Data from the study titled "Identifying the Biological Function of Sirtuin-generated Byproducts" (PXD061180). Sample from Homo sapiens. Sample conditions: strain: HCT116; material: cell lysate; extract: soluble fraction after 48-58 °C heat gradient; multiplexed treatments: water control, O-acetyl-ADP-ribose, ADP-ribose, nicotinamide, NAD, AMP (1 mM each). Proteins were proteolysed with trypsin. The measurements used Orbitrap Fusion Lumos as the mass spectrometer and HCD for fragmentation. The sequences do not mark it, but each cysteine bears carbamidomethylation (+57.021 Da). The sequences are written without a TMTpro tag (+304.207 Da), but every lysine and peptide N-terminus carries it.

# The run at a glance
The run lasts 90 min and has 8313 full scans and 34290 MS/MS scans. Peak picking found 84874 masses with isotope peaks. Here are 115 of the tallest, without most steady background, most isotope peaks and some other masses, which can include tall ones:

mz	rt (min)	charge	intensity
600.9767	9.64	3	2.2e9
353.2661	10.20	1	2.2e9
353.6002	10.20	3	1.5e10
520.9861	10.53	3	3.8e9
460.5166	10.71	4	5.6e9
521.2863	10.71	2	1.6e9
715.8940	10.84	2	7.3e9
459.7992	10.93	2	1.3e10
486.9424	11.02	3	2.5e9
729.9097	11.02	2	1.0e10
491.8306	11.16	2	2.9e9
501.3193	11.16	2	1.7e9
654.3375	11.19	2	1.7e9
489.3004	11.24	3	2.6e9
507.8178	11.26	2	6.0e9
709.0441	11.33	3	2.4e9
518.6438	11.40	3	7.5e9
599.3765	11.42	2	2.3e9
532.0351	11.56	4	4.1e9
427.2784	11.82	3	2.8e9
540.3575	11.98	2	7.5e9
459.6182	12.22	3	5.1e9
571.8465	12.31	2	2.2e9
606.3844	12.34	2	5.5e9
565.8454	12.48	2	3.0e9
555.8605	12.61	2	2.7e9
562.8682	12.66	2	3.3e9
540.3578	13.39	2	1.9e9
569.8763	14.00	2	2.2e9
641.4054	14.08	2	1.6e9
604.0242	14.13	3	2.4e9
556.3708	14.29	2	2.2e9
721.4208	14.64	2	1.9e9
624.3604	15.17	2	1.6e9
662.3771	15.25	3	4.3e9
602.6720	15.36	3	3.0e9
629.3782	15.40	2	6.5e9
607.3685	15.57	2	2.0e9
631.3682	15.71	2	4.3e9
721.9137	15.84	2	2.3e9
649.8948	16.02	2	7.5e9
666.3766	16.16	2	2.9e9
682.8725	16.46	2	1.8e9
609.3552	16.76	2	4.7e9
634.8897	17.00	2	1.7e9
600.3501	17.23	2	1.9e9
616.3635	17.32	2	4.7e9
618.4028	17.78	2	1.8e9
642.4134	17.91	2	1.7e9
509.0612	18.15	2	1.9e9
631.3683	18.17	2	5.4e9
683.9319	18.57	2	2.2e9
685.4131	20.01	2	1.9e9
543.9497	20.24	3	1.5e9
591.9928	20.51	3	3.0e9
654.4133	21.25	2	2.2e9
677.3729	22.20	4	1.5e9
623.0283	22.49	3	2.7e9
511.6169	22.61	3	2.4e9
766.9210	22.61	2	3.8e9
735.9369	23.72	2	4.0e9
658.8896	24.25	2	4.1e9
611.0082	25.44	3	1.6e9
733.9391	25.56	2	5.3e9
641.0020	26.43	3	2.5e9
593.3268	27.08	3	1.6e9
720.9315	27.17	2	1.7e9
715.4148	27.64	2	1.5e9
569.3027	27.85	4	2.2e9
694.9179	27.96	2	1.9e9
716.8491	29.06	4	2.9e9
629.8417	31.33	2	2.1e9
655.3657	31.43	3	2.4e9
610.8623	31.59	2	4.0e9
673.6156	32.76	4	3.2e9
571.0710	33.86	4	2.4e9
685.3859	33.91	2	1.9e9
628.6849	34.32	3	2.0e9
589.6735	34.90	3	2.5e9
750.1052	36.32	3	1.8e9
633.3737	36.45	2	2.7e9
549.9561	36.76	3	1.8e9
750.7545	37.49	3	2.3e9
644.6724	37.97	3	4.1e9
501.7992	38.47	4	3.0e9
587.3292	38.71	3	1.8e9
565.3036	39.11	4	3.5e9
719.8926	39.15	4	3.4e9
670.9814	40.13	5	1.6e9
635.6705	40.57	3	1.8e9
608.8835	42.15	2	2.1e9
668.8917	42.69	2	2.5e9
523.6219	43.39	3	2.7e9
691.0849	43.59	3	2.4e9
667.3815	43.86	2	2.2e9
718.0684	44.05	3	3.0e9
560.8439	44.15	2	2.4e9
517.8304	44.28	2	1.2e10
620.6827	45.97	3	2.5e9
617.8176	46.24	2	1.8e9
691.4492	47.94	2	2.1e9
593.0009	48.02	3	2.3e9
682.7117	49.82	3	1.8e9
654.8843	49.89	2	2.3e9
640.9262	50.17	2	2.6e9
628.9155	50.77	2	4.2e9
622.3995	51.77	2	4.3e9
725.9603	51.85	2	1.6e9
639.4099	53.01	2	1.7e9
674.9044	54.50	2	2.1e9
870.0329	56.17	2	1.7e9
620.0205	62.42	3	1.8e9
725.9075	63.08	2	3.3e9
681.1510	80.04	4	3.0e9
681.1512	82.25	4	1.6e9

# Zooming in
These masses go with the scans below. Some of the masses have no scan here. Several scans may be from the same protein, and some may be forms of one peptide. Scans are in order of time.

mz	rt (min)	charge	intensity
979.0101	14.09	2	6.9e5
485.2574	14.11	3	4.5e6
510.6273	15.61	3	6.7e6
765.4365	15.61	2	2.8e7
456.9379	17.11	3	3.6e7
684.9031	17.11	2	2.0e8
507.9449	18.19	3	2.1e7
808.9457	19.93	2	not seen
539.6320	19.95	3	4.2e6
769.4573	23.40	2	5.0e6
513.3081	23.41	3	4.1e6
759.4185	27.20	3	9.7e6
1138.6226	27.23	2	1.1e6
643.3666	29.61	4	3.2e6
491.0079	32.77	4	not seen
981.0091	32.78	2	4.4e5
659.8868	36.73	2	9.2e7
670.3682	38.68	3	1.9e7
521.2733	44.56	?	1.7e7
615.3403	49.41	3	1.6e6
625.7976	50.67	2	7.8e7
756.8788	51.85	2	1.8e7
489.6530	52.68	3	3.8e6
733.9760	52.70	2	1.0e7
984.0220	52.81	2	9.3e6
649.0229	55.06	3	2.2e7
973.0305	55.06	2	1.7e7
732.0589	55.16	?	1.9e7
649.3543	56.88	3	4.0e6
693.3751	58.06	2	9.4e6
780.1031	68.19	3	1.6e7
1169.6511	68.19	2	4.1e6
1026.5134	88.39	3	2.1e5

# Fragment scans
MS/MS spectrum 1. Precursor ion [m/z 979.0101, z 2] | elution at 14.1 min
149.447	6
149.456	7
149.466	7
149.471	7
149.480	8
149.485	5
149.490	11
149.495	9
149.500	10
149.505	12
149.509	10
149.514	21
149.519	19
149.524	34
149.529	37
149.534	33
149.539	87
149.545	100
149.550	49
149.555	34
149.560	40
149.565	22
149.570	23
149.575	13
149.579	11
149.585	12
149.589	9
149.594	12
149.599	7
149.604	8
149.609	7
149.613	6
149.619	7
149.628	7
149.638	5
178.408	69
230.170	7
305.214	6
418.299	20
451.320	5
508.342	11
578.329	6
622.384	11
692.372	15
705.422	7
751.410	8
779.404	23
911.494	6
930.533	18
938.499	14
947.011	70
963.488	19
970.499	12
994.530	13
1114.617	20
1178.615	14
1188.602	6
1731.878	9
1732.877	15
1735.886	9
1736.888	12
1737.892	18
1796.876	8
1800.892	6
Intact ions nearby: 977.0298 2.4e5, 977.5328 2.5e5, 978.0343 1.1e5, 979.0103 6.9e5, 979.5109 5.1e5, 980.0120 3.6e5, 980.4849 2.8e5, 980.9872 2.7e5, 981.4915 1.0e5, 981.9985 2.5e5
Annotated peaks:
451.320 y1 +K
508.342 y2 +G
622.384 y3 +N
994.530 y6 +PQM(+15.99)
1178.615 y8 +PS
418.299 b1 +L
578.329 b2 +C
692.372 b3 +N
779.404 b4 +S
963.488 b6 +PS
1188.602 b8 +PQ
705.422 y4-CH4SO
751.410 y4-H2O
930.533 y6-CH4SO
1114.617 y8-CH4SO
947.011 p-CH4SO^2
970.499 p-NH3^2
305.214 whole tag
Assignment: LCNSPSPQM(+15.99)NGK [probable, 90%]
Source protein: Thrombospondin-1 (THBS1, P07996)

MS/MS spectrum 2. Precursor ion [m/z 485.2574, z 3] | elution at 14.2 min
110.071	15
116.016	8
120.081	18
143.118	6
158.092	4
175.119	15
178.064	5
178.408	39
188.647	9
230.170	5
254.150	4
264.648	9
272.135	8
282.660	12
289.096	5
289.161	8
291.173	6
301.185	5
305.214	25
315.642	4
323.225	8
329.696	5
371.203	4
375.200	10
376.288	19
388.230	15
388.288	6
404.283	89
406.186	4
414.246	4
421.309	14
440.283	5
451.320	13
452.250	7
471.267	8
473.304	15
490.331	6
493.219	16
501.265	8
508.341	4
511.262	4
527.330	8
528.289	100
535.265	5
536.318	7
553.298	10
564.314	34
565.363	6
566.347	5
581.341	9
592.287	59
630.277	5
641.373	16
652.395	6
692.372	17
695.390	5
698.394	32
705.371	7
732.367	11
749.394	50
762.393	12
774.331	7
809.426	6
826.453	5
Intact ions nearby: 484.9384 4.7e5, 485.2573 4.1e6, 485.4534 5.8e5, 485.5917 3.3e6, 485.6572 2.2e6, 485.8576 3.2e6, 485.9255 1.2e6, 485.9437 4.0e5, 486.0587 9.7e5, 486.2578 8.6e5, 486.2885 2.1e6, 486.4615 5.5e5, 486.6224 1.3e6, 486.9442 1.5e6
Annotated peaks:
175.119 y1 +R
289.161 y2 +N
388.230 y3 +V
535.265 y4 +M(+15.99)
592.287 y5 +G
705.371 y6 +I
762.393 y7 +G
404.283 b1 +V
564.314 b2 +C
692.372 b3 +Q
749.394 b4 +G
158.092 y1-NH3
272.135 y2-NH3
371.203 y3-NH3
471.267 y4-CH4SO
528.289 y5-CH4SO
641.373 y6-CH4SO
698.394 y7-CH4SO
826.453 y8-CH4SO
732.367 b4-NH3
376.288 a1
536.318 a2
289.096 internal CQ
305.214 whole tag
Assignment: VCQGIGM(+15.99)VNR [confident, 99%]
Source protein: Peptidyl-prolyl cis-trans isomerase-like 1 (PPIL1, Q9Y3C6)

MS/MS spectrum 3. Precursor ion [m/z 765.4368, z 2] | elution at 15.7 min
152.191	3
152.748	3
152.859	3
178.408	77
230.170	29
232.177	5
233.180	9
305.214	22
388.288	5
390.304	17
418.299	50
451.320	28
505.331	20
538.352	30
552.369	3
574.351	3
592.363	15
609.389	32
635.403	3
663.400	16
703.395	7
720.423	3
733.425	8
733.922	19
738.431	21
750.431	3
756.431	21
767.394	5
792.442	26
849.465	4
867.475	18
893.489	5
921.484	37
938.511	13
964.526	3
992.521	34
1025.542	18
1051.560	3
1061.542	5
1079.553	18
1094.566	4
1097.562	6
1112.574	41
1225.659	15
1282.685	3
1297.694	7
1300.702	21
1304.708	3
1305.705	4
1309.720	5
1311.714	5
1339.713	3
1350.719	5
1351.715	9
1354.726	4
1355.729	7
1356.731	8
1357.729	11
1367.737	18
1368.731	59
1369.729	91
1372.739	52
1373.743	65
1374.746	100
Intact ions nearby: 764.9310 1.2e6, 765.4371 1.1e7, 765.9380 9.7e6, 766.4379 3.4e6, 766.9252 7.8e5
Annotated peaks:
451.320 y1 +K
538.352 y2 +S
609.389 y3 +A
738.431 y4 +E
867.475 y5 +E
938.511 y6 +A
1025.542 y7 +S
1112.574 y8 +S
418.299 b1 +L
505.331 b2 +S
592.363 b3 +S
663.400 b4 +A
792.442 b5 +E
921.484 b6 +E
992.521 b7 +A
1079.553 b8 +S
720.423 y4-H2O
849.465 y5-H2O
1094.566 y8-H2O
574.351 b3-H2O
1061.542 b8-H2O
390.304 a1
635.403 a4
893.489 a6
964.526 a7
1051.560 a8
756.431 p-H2O^2
305.214 whole tag
Assignment: LSSAEEASK [confident, 99%]
Source protein: Protein FRA10AC1 (FRA10AC1, Q70Z53)

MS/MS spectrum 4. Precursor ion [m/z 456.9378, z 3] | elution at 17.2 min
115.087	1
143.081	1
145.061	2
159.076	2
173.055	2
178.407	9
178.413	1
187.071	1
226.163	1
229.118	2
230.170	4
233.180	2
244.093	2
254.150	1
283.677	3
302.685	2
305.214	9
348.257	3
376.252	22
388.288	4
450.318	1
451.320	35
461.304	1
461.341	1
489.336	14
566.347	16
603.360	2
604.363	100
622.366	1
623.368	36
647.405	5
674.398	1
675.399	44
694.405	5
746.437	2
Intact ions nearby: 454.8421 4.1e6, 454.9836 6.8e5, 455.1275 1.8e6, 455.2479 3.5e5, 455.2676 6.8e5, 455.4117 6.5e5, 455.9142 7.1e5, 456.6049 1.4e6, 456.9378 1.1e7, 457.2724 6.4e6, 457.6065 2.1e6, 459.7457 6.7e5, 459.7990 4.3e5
Annotated peaks:
451.320 y1 +K
226.163 y1^2
566.347 y2 +D
283.677 y2^2
623.368 y3 +G
694.405 y4 +A
376.252 b1 +A
489.336 b2 +L
604.363 b3 +D
675.399 b4 +A
746.437 b5 +A
348.257 a1
461.341 a2
647.405 a4
115.087 internal AA-CO
143.081 internal AA
145.061 internal GD-CO
159.076 internal DA-CO
173.055 internal GD
187.071 internal DA
229.118 internal LD
244.093 internal AGD
305.214 whole tag
Assignment: ALDAAGDK [confident, 99%]
Source protein: Thioredoxin (TXN, P10599)

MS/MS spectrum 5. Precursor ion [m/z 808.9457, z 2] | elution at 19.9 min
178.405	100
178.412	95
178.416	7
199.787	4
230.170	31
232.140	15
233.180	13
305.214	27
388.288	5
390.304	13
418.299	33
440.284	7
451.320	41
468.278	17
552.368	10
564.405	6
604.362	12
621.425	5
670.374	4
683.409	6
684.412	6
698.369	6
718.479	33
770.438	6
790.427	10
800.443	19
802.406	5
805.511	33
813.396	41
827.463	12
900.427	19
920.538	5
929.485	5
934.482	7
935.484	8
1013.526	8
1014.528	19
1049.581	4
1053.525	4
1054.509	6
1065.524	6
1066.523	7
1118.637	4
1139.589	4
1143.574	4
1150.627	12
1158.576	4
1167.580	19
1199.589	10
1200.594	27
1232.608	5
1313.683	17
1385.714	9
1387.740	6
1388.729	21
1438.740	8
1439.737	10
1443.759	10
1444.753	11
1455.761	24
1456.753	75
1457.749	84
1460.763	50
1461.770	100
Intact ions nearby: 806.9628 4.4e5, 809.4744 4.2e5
Annotated peaks:
451.320 y1 +K
552.368 y2 +T
683.409 y3 +M
770.438 y4 +S
827.463 y5 +G
1013.526 y7 +GE
1199.589 y9 +GE
418.299 b1 +L
604.362 b3 +GE
790.427 b5 +GE
934.482 b7 +GS
1065.524 b8 +M
390.304 a1
305.214 whole tag
935.484 b7 M+1
1066.523 b8 M+1
Assignment: LGEGEGSMTK [confident, 99%]
Source protein: Sorting nexin-5 (SNX5, Q9Y5X3) (or a close relative)
Apparently also in the isolation window: GVQVETISPGDGR [z=2] - y2 232.140, y8 802.406, b8 1118.637, y11 1158.576, b11 1387.740, b12 1444.753

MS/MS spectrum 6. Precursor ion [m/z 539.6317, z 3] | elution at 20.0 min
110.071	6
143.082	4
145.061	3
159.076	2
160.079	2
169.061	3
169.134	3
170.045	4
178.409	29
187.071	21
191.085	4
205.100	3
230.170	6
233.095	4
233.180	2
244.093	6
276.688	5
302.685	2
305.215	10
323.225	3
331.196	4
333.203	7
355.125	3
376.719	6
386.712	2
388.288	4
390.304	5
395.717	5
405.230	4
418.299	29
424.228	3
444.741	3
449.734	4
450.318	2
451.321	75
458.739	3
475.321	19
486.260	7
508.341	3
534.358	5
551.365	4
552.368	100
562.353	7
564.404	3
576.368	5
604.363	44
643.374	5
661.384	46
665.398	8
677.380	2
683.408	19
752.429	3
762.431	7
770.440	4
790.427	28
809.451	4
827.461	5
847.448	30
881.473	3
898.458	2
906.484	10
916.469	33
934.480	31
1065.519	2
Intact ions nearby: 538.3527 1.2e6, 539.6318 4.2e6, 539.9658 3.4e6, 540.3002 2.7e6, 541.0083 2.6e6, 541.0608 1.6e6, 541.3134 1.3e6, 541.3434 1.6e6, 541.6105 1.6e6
The same neutral mass as scan 5, at another charge and at about the same time. The peaks in common include that scan's b5, b7, b8, y1, y2, y3, y4 and y5.
Annotated peaks:
451.321 y1 +K
552.368 y2 +T
276.688 y2^2
683.408 y3 +M
770.440 y4 +S
827.461 y5 +G
418.299 b1 +L
475.321 b2 +G
604.363 b3 +E
661.384 b4 +G
790.427 b5 +E
847.448 b6 +G
934.480 b7 +S
1065.519 b8 +M
534.358 y2-H2O
665.398 y3-H2O
333.203 y3-H2O^2
752.429 y4-H2O
376.719 y4-H2O^2
809.451 y5-H2O
405.230 y5-H2O^2
643.374 b4-H2O
916.469 b7-H2O
390.304 a1
576.368 a3
762.431 a5
906.484 a7
145.061 internal GS
159.076 internal GE-CO
169.061 internal GE-H2O
187.071 internal GE
205.100 internal MT-CO
233.095 internal MT
244.093 internal GEG
305.215 whole tag
Assignment: LGEGEGSMTK [confident, 99%]
Source protein: Sorting nexin-5 (SNX5, Q9Y5X3) (or a close relative)

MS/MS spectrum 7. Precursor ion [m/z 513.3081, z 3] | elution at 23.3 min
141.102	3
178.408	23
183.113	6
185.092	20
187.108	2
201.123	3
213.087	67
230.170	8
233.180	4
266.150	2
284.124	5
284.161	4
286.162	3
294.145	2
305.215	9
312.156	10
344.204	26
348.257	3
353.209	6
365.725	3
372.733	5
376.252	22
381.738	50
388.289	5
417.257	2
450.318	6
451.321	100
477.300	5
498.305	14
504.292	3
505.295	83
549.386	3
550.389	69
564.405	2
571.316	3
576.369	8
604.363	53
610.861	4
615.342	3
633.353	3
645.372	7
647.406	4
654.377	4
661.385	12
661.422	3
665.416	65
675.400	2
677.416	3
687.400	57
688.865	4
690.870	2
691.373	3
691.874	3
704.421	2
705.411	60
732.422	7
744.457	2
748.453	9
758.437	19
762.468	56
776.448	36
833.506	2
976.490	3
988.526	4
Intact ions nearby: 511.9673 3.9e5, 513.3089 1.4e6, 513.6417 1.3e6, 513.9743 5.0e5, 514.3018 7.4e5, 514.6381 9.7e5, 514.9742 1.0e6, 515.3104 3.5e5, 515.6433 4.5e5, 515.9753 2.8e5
Annotated peaks:
451.321 y1 +K
550.389 y2 +V
665.416 y3 +D
762.468 y4 +P
381.738 y4^2
833.506 y5 +A
417.257 y5^2
376.252 b1 +A
505.295 b2 +E
604.363 b3 +V
705.411 b4 +T
776.448 b5 +A
988.526 b7 +PD
647.406 y3-H2O
744.457 y4-H2O
372.733 y4-H2O^2
687.400 b4-H2O
758.437 b5-H2O
348.257 a1
477.300 a2
576.369 a3
677.416 a4
748.453 a5
183.113 internal VT-H2O
185.092 internal PD-CO
201.123 internal VT
213.087 internal PD
284.124 internal APD
312.156 internal PDV
305.215 whole tag
Assignment: AEVTAPDVK [confident, 99%]
Source protein: Protein AHNAK2 (AHNAK2, Q8IVF2)

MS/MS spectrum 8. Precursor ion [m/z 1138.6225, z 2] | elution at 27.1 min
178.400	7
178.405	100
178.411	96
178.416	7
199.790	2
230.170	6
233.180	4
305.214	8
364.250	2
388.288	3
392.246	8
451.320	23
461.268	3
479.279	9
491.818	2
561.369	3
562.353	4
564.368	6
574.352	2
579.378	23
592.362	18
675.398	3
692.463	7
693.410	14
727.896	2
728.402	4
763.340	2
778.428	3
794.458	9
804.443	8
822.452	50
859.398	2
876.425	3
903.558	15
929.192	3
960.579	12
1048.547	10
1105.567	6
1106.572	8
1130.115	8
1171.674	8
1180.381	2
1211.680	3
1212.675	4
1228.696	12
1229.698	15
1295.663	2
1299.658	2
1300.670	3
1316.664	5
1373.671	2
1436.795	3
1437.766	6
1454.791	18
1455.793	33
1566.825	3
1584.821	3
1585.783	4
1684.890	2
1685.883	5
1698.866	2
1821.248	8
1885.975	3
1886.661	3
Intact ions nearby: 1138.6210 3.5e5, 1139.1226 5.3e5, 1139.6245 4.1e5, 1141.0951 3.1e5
Annotated peaks:
451.320 y1 +K
579.378 y2 +Q
692.463 y3 +I
903.558 y5 +PN
960.579 y6 +G
1171.674 y8 +PN
1228.696 y9 +G
1454.791 y11 +PE
727.896 y11^2
1684.890 y13 +TE
392.246 b1 +S
479.279 b2 +S
592.362 b3 +I
693.410 b4 +T
822.452 b5 +E
1048.547 b7 +PE
1105.567 b8 +G
1316.664 b10 +PN
561.369 y2-H2O
562.353 y2-NH3
1211.680 y9-NH3
1437.766 y11-NH3
461.268 b2-H2O
574.352 b3-H2O
675.398 b4-H2O
804.443 b5-H2O
364.250 a1
564.368 a3
794.458 a5
1130.115 p-NH3^2
305.214 whole tag
1106.572 b8 M+1
1212.675 y9-NH3 M+1
1229.698 y9 M+1
Assignment: SSITEPEGPNGPNIQK [confident, 99%]
Source protein: Apoptosis-stimulating of p53 protein 2 (TP53BP2, Q13625)

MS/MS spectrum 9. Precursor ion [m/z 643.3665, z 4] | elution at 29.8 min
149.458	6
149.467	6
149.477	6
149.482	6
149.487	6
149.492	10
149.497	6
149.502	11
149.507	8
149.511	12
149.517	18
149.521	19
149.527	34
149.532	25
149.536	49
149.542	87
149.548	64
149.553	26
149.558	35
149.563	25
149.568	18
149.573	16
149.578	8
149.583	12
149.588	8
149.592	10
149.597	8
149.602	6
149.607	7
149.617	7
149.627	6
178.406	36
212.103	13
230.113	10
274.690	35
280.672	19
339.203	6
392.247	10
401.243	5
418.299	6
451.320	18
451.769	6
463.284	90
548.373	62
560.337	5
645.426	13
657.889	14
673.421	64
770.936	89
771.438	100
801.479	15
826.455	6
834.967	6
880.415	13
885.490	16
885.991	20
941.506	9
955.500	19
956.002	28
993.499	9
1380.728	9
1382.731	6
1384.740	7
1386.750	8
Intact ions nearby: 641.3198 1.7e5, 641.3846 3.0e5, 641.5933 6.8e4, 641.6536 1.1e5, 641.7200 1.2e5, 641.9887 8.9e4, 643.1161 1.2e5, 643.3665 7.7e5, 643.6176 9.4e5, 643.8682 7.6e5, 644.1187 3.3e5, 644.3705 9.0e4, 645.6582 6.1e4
Annotated peaks:
451.320 y1 +K
548.373 y2 +P
274.690 y2^2
657.889 y9^2
770.936 y11^2 +PE
834.967 y12^2 +Q
885.490 y13^2 +T
392.247 b1 +S
463.284 b2 +A
560.337 b3 +P
673.421 b4 +I
801.479 b5 +Q
955.500 b15^2
826.455 y12-NH3^2
645.426 a4
339.203 internal PIQ
771.438 y11^2 M+1
885.991 y13^2 M+1
956.002 b15^2 M+1
Assignment: SAPIQTQPEARPEAELPK [confident, 99%]
Source protein: Protein AHNAK2 (AHNAK2, Q8IVF2)

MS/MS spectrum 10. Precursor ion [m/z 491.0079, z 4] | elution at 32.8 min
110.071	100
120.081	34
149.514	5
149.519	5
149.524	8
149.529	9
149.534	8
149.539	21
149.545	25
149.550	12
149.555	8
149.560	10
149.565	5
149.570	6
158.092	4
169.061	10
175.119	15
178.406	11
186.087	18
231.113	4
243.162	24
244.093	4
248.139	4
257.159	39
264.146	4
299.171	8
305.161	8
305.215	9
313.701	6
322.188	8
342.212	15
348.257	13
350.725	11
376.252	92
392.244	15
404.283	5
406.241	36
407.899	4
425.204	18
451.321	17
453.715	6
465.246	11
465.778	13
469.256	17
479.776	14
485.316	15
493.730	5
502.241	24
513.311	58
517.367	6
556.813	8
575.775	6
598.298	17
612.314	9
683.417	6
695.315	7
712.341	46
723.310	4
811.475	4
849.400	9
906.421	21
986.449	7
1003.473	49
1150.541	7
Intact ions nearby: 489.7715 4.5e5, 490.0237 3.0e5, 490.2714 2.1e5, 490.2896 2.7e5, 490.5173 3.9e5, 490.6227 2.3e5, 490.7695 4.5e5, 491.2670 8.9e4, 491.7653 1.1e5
Annotated peaks:
175.119 y1 +R
322.188 y2 +F
469.256 y3 +F
598.298 y4 +E
712.341 y5 +N
849.400 y6 +H
425.204 y6^2
906.421 y7 +G
453.715 y7^2
1003.473 y8 +P
502.241 y8^2
1150.541 y9 +F
575.775 y9^2
376.252 b1 +A
513.311 b2 +H
257.159 b2^2
313.701 b3^2 +L
683.417 b4 +G
342.212 b4^2
811.475 b5 +Q
406.241 b5^2
479.776 b6^2 +F
556.813 b8^2 +PG
158.092 y1-NH3
305.161 y2-NH3
695.315 y5-NH3
986.449 y8-NH3
493.730 y8-NH3^2
348.257 a1
485.316 a2
186.087 internal GQ
244.093 internal NE
299.171 internal LGQ
110.071 imm H
120.081 imm F
305.215 whole tag
Assignment: AHLGQFPGHNEFFR [confident, 99%]
Source protein: Cdc42 effector protein 3 (CDC42EP3, Q9UKI2)

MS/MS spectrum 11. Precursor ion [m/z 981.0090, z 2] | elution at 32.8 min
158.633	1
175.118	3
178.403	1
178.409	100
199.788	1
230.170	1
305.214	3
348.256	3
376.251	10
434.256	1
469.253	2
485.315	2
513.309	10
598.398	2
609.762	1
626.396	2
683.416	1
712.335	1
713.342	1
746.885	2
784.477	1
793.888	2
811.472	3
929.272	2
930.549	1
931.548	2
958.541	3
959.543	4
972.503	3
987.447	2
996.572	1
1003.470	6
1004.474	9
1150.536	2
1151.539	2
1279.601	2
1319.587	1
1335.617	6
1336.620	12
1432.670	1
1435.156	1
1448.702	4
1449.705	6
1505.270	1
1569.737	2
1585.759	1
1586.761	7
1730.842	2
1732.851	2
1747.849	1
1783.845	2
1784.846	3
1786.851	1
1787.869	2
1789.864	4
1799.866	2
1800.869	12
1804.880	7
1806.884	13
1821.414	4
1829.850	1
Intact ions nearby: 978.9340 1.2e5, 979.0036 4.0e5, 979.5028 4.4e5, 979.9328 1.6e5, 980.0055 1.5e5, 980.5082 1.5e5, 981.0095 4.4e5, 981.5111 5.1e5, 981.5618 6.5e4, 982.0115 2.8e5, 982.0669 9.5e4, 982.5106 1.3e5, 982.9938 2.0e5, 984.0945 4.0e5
The same neutral mass as scan 10, in a different charge state and at about the same time. Shared peaks include scan 10's b2, b4, b5, y1, y3, y5, y8 and y9.
Annotated peaks:
175.118 y1 +R
469.253 y3 +FF
712.335 y5 +NE
1003.470 y8 +PGH
1150.536 y9 +F
1335.617 y11 +GQ
1448.702 y12 +L
1585.759 y13 +H
376.251 b1 +A
513.309 b2 +H
626.396 b3 +L
683.416 b4 +G
811.472 b5 +Q
958.541 b6 +F
746.885 b11^2
348.256 a1
485.315 a2
598.398 a3
930.549 a6
305.214 whole tag
1151.539 y9 M+1
1449.705 y12 M+1
Assignment: AHLGQFPGHNEFFR [confident, 99%]
Source protein: Cdc42 effector protein 3 (CDC42EP3, Q9UKI2)

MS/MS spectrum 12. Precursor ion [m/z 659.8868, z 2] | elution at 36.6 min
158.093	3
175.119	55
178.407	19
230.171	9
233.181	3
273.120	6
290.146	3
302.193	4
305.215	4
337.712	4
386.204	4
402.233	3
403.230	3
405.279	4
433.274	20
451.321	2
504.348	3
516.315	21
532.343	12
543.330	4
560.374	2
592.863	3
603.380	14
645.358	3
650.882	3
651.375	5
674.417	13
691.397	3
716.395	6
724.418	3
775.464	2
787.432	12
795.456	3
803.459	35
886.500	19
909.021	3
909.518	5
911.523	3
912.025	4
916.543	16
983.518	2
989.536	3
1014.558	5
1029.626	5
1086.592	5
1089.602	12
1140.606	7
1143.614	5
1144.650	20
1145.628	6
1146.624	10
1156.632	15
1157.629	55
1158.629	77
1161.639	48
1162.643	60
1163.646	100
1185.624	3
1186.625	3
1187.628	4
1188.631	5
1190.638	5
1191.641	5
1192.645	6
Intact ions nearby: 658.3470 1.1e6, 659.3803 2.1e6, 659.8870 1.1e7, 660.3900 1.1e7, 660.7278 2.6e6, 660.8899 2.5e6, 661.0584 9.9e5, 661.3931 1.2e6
Annotated peaks:
175.119 y1 +R
290.146 y2 +D
403.230 y3 +L
516.315 y4 +L
645.358 y5 +E
716.395 y6 +A
787.432 y7 +A
886.500 y8 +V
433.274 b1 +Q
532.343 b2 +V
603.380 b3 +A
674.417 b4 +A
803.459 b5 +E
916.543 b6 +L
1029.626 b7 +L
1144.650 b8 +D
158.093 y1-NH3
273.120 y2-NH3
386.204 y3-NH3
405.279 a1
504.348 a2
775.464 a5
650.882 p-H2O^2
651.375 p-NH3^2
305.215 whole tag
Assignment: QVAAELLDR [confident, 99%]
Source protein: Protein FRA10AC1 (FRA10AC1, Q70Z53)

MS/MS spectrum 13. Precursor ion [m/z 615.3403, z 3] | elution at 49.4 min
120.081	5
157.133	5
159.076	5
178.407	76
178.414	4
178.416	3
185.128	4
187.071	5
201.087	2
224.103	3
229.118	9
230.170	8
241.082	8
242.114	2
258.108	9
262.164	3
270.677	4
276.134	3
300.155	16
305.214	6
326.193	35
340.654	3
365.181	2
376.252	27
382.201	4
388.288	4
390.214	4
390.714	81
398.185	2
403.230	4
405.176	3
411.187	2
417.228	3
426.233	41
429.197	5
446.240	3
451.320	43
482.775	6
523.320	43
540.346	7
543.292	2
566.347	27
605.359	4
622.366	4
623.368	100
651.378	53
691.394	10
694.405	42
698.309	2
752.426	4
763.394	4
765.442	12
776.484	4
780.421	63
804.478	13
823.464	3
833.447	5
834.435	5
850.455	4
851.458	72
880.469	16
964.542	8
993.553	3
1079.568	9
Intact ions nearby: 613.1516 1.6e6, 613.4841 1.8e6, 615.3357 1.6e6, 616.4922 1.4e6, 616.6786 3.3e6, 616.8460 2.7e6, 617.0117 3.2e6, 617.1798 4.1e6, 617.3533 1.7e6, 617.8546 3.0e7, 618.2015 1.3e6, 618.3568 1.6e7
Compared with scan 4, this peptide measures about 475.21 Da heavier. Recurring here: that scan's b1, y1, y2, y3 and y4. Shifted by that mass: scan 4's b2 to 964.542 (b6 here), b3 to 1079.568 (b7 here).
Annotated peaks:
451.320 y1 +K
566.347 y2 +D
623.368 y3 +G
694.405 y4 +A
765.442 y5 +A
880.469 y6 +D
993.553 y7 +L
376.252 b1 +A
523.320 b2 +F
651.378 b3 +Q
780.421 b4 +E
851.458 b5 +A
964.542 b6 +L
1079.568 b7 +D
605.359 y3-H2O
763.394 b4-NH3
833.447 b5-H2O
834.435 b5-NH3
752.426 a4
823.464 a5
157.133 internal AL-CO
159.076 internal DA-CO
185.128 internal AL
187.071 internal DA
201.087 internal EA
229.118 internal LD
258.108 internal QE
276.134 internal FQ
300.155 internal ALD
405.176 internal FQE
429.197 internal EALD
120.081 imm F
305.214 whole tag
Assignment: AFQEALDAAGDK [confident, 99%]
Source protein: Thioredoxin (TXN, P10599)

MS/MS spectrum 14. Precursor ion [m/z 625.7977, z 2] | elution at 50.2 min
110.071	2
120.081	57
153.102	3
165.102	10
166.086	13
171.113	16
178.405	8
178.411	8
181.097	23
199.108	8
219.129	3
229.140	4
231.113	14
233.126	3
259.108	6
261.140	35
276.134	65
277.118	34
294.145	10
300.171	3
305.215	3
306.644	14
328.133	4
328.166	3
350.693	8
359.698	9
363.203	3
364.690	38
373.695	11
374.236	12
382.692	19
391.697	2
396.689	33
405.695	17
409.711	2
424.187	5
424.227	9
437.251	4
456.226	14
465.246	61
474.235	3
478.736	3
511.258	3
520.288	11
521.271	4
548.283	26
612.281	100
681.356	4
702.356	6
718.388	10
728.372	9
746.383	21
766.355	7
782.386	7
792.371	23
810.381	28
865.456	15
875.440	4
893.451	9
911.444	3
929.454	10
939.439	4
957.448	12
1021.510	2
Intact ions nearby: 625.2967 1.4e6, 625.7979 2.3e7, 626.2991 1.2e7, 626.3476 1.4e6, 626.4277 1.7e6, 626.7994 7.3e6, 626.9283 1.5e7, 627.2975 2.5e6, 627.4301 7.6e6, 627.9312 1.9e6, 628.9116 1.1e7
Annotated peaks:
166.086 y1 +F
294.145 y2 +Q
465.246 b1 +C
612.281 b2 +M(+15.99)
810.381 b4 +PT
957.448 b5 +F
276.134 y2-H2O
277.118 y2-NH3
424.187 y3-NH3
548.283 b2-CH4SO
746.383 b4-CH4SO
792.371 b4-H2O
893.451 b5-CH4SO
939.439 b5-H2O
1021.510 b6-CH4SO
437.251 a1
782.386 a4
929.454 a5
474.235 internal PTFQ
120.081 imm F
305.215 whole tag
Assignment: CM(+15.99)PTFQF [confident, 99%]
Source protein: Thioredoxin (TXN, P10599)

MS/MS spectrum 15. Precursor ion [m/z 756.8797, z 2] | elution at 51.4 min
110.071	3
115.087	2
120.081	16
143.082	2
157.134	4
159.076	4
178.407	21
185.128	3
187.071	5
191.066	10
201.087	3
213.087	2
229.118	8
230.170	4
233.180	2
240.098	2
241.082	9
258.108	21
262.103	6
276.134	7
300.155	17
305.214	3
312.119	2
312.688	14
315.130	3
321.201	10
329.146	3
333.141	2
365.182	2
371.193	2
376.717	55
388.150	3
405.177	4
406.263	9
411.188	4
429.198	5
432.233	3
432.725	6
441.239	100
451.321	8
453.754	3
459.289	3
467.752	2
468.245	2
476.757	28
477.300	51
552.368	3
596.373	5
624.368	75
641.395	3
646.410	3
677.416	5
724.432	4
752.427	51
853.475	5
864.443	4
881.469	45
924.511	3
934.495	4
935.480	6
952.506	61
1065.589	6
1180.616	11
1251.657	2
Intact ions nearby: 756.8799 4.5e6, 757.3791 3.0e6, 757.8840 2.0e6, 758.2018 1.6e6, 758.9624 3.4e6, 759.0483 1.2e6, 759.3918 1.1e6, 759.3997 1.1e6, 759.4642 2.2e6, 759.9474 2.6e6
Annotated peaks:
191.066 y2 +GD
262.103 y3 +A
333.141 y4 +A
406.263 b1 +T
477.300 b2 +A
624.368 b3 +F
752.427 b4 +Q
881.469 b5 +E
952.506 b6 +A
1065.589 b7 +L
1180.616 b8 +D
1251.657 b9 +A
315.130 y4-H2O
459.289 b2-H2O
864.443 b5-NH3
934.495 b6-H2O
935.480 b6-NH3
596.373 a3
724.432 a4
853.475 a5
924.511 a6
115.087 internal AA-CO
143.082 internal AA
157.134 internal AL-CO
159.076 internal DA-CO
185.128 internal AL
187.071 internal DA
201.087 internal EA
229.118 internal LD
240.098 internal QE-H2O
258.108 internal QE
276.134 internal FQ
300.155 internal ALD
329.146 internal QEA
371.193 internal ALDA
405.177 internal FQE
429.198 internal EALD
120.081 imm F
305.214 whole tag
Assignment: TAFQEALDAAGD [confident, 99%]
Source protein: Thioredoxin (TXN, P10599)

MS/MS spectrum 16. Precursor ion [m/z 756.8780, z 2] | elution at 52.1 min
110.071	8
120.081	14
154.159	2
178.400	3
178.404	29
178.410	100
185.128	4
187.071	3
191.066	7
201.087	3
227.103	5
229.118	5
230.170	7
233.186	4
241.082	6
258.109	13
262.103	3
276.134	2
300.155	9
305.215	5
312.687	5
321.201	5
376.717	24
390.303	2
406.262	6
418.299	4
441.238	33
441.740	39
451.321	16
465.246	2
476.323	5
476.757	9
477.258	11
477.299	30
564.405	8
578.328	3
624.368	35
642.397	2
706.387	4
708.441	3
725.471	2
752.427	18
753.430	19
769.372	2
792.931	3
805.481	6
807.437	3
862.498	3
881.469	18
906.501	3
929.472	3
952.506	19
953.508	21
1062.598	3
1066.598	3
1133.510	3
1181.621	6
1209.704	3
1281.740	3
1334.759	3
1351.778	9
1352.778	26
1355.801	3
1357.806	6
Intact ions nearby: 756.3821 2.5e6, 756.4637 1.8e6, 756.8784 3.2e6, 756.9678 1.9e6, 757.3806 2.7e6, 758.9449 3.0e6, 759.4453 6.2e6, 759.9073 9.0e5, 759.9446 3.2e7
Same precursor as scan 15. Recurring here: that scan's b1, b2, b3, b4, b5, b6, y2 and y3.
Annotated peaks:
191.066 y2 +GD
262.103 y3 +A
406.262 b1 +T
477.299 b2 +A
624.368 b3 +F
752.427 b4 +Q
881.469 b5 +E
952.506 b6 +A
258.109 internal DAA
300.155 internal ALD
120.081 imm F
305.215 whole tag
953.508 b6 M+1
Assignment: TAFQEALDAAGD [confident, 99%]
Source protein: Thioredoxin (TXN, P10599)

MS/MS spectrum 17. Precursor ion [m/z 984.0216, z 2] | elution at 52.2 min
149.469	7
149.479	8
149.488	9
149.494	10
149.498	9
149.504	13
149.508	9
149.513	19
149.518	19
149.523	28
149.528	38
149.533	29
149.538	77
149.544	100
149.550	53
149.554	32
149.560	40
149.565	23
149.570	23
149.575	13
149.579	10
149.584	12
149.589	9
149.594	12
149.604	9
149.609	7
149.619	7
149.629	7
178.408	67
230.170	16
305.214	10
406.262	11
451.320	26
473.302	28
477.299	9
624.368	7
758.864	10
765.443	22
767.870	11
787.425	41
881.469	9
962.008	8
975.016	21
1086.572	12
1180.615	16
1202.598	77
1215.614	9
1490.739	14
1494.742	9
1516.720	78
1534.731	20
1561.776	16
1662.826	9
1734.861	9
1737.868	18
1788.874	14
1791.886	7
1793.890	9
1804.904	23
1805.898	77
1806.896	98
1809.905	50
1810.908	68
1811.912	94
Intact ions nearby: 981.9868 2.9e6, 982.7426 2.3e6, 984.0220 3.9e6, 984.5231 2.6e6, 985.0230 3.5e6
Compared with scan 13, the neutral mass is about 123.03 Da heavier. Shared peaks include scan 13's y1 and y5. Shifted by that mass: that scan's b7 to 1202.598 (b8 here).
Annotated peaks:
451.320 y1 +K
765.443 y5
1086.572 y8 +ALD(+21.98)
1215.614 y9 +E
1490.739 y11 +FQ
1561.776 y12 +A
406.262 b1 +T
477.299 b2 +A
624.368 b3 +F
881.469 b5 +QE
1202.598 b8 +ALD(+21.98)
1516.720 b12
975.016 p-H2O^2
305.214 whole tag
Assignment: TAFQEALDAAGDK plus a sodium ion in place of a proton (+21.982 Da), site not determined [probable, 90%]
Source protein: Thioredoxin (TXN, P10599)

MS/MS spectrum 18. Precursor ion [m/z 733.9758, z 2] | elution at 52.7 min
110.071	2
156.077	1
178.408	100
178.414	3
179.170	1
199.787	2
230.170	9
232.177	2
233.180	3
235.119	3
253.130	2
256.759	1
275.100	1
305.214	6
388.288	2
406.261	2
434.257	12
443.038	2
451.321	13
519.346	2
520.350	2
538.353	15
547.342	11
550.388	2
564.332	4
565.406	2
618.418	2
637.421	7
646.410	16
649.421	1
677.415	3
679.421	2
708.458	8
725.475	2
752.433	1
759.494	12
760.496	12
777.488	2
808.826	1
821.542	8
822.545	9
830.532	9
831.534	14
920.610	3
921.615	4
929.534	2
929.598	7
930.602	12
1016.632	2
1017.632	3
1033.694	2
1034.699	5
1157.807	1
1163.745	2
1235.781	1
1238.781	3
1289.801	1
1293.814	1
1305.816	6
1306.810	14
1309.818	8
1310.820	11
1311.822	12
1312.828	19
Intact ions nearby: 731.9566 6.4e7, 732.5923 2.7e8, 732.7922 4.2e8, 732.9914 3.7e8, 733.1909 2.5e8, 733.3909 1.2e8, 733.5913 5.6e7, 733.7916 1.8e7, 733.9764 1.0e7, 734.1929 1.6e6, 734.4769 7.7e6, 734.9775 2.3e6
Annotated peaks:
451.321 y1 +K
538.353 y2 +S
637.421 y3 +V
708.458 y4 +A
821.542 y5 +L
920.610 y6 +V
1033.694 y7 +L
434.257 b1 +E
547.342 b2 +L
646.410 b3 +V
759.494 b4 +L
830.532 b5 +A
929.598 b6 +V
1016.632 b7 +S
406.261 a1
519.346 a2
618.418 a3
305.214 whole tag
Assignment: ELVLAVSK [confident, 99%]
Source protein: Apoptosis-stimulating of p53 protein 2 (TP53BP2, Q13625)

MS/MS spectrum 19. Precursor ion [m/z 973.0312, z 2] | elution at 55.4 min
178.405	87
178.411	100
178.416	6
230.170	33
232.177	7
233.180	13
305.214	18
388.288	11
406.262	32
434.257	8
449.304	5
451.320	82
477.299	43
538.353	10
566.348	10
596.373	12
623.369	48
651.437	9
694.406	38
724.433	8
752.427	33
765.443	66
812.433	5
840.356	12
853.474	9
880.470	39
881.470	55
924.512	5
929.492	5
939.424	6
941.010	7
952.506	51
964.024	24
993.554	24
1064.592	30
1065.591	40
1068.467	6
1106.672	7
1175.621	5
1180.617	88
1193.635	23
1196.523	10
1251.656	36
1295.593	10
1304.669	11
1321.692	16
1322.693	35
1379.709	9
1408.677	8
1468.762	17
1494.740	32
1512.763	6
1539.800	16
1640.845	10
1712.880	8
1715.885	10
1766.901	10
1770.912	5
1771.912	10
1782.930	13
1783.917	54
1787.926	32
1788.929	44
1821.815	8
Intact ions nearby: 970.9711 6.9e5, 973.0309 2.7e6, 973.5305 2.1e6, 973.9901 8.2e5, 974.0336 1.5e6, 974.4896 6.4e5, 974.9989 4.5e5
Against scan 17, the neutral mass is about 21.98 Da lighter. The peaks in common include scan 17's b1, b2, b5, y1 and y5. Shifted by that mass: scan 17's b8 to 1180.617, b12 to 1494.740, y8 to 1064.592, y9 to 1193.635, y11 to 1468.762.
Annotated peaks:
451.320 y1 +K
566.348 y2 +D
623.369 y3 +G
694.406 y4 +A
765.443 y5 +A
880.470 y6 +D
993.554 y7 +L
1064.592 y8 +A
1193.635 y9 +E
1321.692 y10 +Q
1468.762 y11 +F
1539.800 y12 +A
406.262 b1 +T
477.299 b2 +A
752.427 b4 +FQ
881.470 b5 +E
952.506 b6 +A
1065.591 b7 +L
1180.617 b8 +D
1251.656 b9 +A
1322.693 b10 +A
1379.709 b11 +G
1494.740 b12 +D
1175.621 y9-H2O
449.304 a2
596.373 a3
724.433 a4
853.474 a5
924.512 a6
964.024 p-H2O^2
305.214 whole tag
Assignment: TAFQEALDAAGDK [confident, 99%]
Source protein: Thioredoxin (TXN, P10599)

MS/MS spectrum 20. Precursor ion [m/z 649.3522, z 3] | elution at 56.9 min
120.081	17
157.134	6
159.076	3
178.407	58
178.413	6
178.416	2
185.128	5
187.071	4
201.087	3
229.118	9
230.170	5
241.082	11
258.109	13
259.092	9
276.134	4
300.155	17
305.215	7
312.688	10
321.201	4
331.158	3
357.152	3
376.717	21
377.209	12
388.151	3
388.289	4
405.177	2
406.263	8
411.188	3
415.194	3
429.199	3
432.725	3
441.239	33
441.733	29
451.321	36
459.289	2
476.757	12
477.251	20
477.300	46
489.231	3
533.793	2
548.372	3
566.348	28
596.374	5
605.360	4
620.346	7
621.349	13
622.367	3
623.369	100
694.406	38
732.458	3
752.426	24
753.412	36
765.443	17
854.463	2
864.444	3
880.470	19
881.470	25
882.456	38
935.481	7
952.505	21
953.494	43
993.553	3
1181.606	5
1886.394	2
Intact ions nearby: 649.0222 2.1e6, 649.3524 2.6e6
Relative to scan 19, the neutral mass is about 0.99 Da heavier. Recurring here: that scan's b2, y1, y2, y3, y4, y5, y6 and y7. Moved by the same mass: scan 19's b4 to 753.412, b5 to 882.456, b6 to 953.494, b8 to 1181.606.
Annotated peaks:
451.321 y1 +K
566.348 y2 +D
623.369 y3 +G
694.406 y4 +A
765.443 y5 +A
880.470 y6 +D
993.553 y7 +L
406.263 b1 +T
477.300 b2 +A
753.412 b4 +FQ(+0.98)
882.456 b5 +E
953.494 b6 +A
1181.606 b8 +LD
605.360 y3-H2O
459.289 b2-H2O
864.444 b5-H2O
935.481 b6-H2O
596.374 a3
854.463 a5
157.134 internal AL-CO
159.076 internal DA-CO
185.128 internal AL
187.071 internal DA
201.087 internal EA
229.118 internal LD
241.082 internal Q(+0.98)E-H2O
258.109 internal DAA
259.092 internal Q(+0.98)E
300.155 internal ALD
429.199 internal EALD
120.081 imm F
305.215 whole tag
Assignment: TAFQ(+0.98)EALDAAGDK [probable, 95%]
Source protein: Thioredoxin (TXN, P10599)

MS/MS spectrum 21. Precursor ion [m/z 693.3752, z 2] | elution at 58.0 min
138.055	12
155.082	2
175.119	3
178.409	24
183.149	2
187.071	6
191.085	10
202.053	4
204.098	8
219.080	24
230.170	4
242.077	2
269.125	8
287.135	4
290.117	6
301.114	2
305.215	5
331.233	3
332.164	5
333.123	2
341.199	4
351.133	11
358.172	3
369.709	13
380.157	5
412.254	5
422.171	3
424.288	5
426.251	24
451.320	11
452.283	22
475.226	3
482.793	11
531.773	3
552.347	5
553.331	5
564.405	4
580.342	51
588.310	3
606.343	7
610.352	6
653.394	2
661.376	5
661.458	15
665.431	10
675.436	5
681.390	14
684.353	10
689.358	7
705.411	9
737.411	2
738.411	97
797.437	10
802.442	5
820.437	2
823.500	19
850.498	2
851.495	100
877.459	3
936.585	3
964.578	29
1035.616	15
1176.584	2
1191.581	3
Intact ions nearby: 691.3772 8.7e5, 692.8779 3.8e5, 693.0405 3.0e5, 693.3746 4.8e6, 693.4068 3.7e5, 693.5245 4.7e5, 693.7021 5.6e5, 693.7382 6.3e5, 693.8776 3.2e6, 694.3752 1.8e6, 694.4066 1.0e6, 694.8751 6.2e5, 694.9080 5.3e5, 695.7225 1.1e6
Annotated peaks:
204.098 y2 +AN
351.133 y3 +M(+15.99)
422.171 y4 +A
452.283 b1 +F
553.331 b2 +T
610.352 b3 +G
681.390 b4 +A
738.411 b5 +G
851.495 b6 +I
964.578 b7 +L
1035.616 b8 +A
187.071 y2-NH3
287.135 y3-CH4SO
333.123 y3-H2O
358.172 y4-CH4SO
424.288 a1
653.394 a4
823.500 a6
936.585 a7
661.376 p-CH4SO^2
191.085 internal AM(+15.99)-CO
219.080 internal AM(+15.99)
290.117 internal AM(+15.99)A
332.164 internal LAM(+15.99)
305.215 whole tag
Assignment: FTGAGILAM(+15.99)AN [confident, 99%]
Source protein: Peptidyl-prolyl cis-trans isomerase-like 1 (PPIL1, Q9Y3C6)

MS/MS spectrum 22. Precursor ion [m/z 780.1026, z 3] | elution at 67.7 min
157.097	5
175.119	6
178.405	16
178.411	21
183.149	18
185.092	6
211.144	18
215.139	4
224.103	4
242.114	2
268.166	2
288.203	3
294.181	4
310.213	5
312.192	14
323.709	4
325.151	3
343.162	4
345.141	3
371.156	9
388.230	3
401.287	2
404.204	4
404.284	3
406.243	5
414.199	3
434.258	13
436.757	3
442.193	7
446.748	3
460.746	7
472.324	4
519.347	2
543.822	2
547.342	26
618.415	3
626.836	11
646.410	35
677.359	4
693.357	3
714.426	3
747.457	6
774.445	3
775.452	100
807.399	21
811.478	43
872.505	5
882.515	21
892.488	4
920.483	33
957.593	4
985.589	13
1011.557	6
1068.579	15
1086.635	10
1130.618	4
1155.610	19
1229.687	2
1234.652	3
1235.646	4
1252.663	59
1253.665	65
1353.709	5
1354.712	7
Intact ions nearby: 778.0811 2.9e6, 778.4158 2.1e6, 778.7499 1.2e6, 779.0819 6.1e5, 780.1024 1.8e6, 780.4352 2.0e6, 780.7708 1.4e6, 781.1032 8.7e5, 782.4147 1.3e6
Annotated peaks:
175.119 y1 +R
288.203 y2 +L
401.287 y3 +L
472.324 y4 +A
714.426 y6 +NQ
811.478 y7 +P
406.243 y7^2
882.515 y8 +A
1011.557 y9 +E
1068.579 y10 +G
1155.610 y11 +S
1252.663 y12 +P
626.836 y12^2
1353.709 y13 +T
677.359 y13^2
434.258 b1 +E
547.342 b2 +L
646.410 b3 +V
775.452 b4 +E
872.505 b5 +P
985.589 b6 +L
1086.635 b7 +T
1234.652 y12-H2O
1235.646 y12-NH3
519.347 a2
618.415 a3
747.457 a4
957.593 a6
157.097 internal PS-CO
183.149 internal PL-CO
185.092 internal PS
211.144 internal PL
215.139 internal LT
224.103 internal PSG-H2O
242.114 internal PSG
294.181 internal PLT-H2O
312.192 internal PLT
343.162 internal TPSG
345.141 internal SGEA
371.156 internal PSGE
442.193 internal PSGEA
1253.665 y12 M+1
1354.712 y13 M+1
Assignment: ELVEPLTPSGEAPNQALLR [confident, 99%]
Source protein: Epidermal growth factor receptor (EGFR, P00533)

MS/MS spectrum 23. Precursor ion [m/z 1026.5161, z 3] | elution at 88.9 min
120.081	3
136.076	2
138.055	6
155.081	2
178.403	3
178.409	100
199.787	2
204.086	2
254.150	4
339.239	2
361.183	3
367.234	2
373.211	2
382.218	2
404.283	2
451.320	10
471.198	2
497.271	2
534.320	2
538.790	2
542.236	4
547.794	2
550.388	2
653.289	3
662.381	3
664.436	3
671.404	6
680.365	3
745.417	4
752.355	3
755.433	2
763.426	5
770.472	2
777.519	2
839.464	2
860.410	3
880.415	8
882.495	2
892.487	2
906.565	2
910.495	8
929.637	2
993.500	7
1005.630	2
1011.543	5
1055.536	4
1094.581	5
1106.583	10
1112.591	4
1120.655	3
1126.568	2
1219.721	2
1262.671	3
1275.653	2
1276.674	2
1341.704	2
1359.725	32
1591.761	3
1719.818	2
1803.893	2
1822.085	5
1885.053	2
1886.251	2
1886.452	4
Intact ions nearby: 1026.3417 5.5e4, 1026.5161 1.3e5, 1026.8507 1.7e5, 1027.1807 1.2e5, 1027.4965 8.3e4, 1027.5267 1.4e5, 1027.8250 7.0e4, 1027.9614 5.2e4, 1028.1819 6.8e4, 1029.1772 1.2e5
Annotated peaks:
451.320 y1 +K
550.388 y2 +V
839.464 y4 +CE
1055.536 y6 +SE
1126.568 y7 +A
404.283 b1 +V
664.436 b3 +IF
777.519 b4 +L
906.565 b5 +E
1005.630 b6 +V
1120.655 b7 +D
1219.721 b8 +V
120.081 imm F
Assignment: VIFLEVDVDDCQDVASECEVK [probable, 90%]
Source protein: Thioredoxin (TXN, P10599)

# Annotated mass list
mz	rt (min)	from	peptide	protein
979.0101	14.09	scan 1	LCNSPSPQM(+15.99)NGK	THBS1
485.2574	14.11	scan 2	VCQGIGM(+15.99)VNR	PPIL1
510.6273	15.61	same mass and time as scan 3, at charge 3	LSSAEEASK	FRA10AC1
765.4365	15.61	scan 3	LSSAEEASK	FRA10AC1
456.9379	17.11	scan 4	ALDAAGDK	TXN
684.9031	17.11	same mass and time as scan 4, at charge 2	ALDAAGDK	TXN
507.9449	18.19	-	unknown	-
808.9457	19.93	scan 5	LGEGEGSMTK	SNX5 (or a close relative)
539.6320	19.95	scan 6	LGEGEGSMTK	SNX5 (or a close relative)
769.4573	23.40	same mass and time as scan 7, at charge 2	AEVTAPDVK	AHNAK2
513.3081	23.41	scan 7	AEVTAPDVK	AHNAK2
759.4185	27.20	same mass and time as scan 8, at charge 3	SSITEPEGPNGPNIQK	TP53BP2
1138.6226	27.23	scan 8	SSITEPEGPNGPNIQK	TP53BP2
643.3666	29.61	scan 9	SAPIQTQPEARPEAELPK	AHNAK2
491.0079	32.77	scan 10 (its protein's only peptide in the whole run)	AHLGQFPGHNEFFR	CDC42EP3 (rests on one peptide)
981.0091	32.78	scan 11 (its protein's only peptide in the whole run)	AHLGQFPGHNEFFR	CDC42EP3 (rests on one peptide)
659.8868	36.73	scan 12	QVAAELLDR	FRA10AC1
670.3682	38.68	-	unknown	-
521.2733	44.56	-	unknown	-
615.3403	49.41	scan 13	AFQEALDAAGDK	TXN
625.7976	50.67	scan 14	CM(+15.99)PTFQF	TXN
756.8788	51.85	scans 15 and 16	TAFQEALDAAGD	TXN
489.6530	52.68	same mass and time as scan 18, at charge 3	ELVLAVSK	TP53BP2
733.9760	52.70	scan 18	ELVLAVSK	TP53BP2
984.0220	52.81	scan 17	TAFQEALDAAGDK, carrying a sodium ion in place of a proton (+21.982 Da) at an undetermined site	TXN
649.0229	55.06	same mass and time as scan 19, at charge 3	TAFQEALDAAGDK	TXN
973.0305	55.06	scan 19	TAFQEALDAAGDK	TXN
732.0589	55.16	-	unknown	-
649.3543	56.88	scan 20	TAFQ(+0.98)EALDAAGDK	TXN
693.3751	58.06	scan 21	FTGAGILAM(+15.99)AN	PPIL1
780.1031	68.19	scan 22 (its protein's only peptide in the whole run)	ELVEPLTPSGEAPNQALLR	EGFR (rests on one peptide)
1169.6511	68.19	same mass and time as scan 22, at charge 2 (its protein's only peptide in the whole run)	ELVEPLTPSGEAPNQALLR	EGFR (rests on one peptide)
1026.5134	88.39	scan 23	VIFLEVDVDDCQDVASECEVK	TXN

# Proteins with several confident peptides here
- Scans 2 and 21: 2 peptides of Peptidyl-prolyl cis-trans isomerase-like 1 (PPIL1, Q9Y3C6). These scans cover residues 92-102 and 132-141 of its 166 residues.
- Scans 3 and 12: 2 peptides of Protein FRA10AC1 (FRA10AC1, Q70Z53). These scans cover residues 50-58 and 250-258 of its 315 residues.
- Scans 4, 13, 14, 15, 16, 17, 19, 20 and 23: 6 peptides of Thioredoxin (TXN, P10599). These scans cover residues 9-21 and 52-79 of its 105 residues.
- Scans 7 and 9: 2 peptides of Protein AHNAK2 (AHNAK2, Q8IVF2). These scans cover residues 785-793 and 5672-5689 of its 5795 residues.
- Scans 8 and 18: 2 peptides of Apoptosis-stimulating of p53 protein 2 (TP53BP2, Q13625). These scans cover residues 227-234 and 736-751 of its 1128 residues.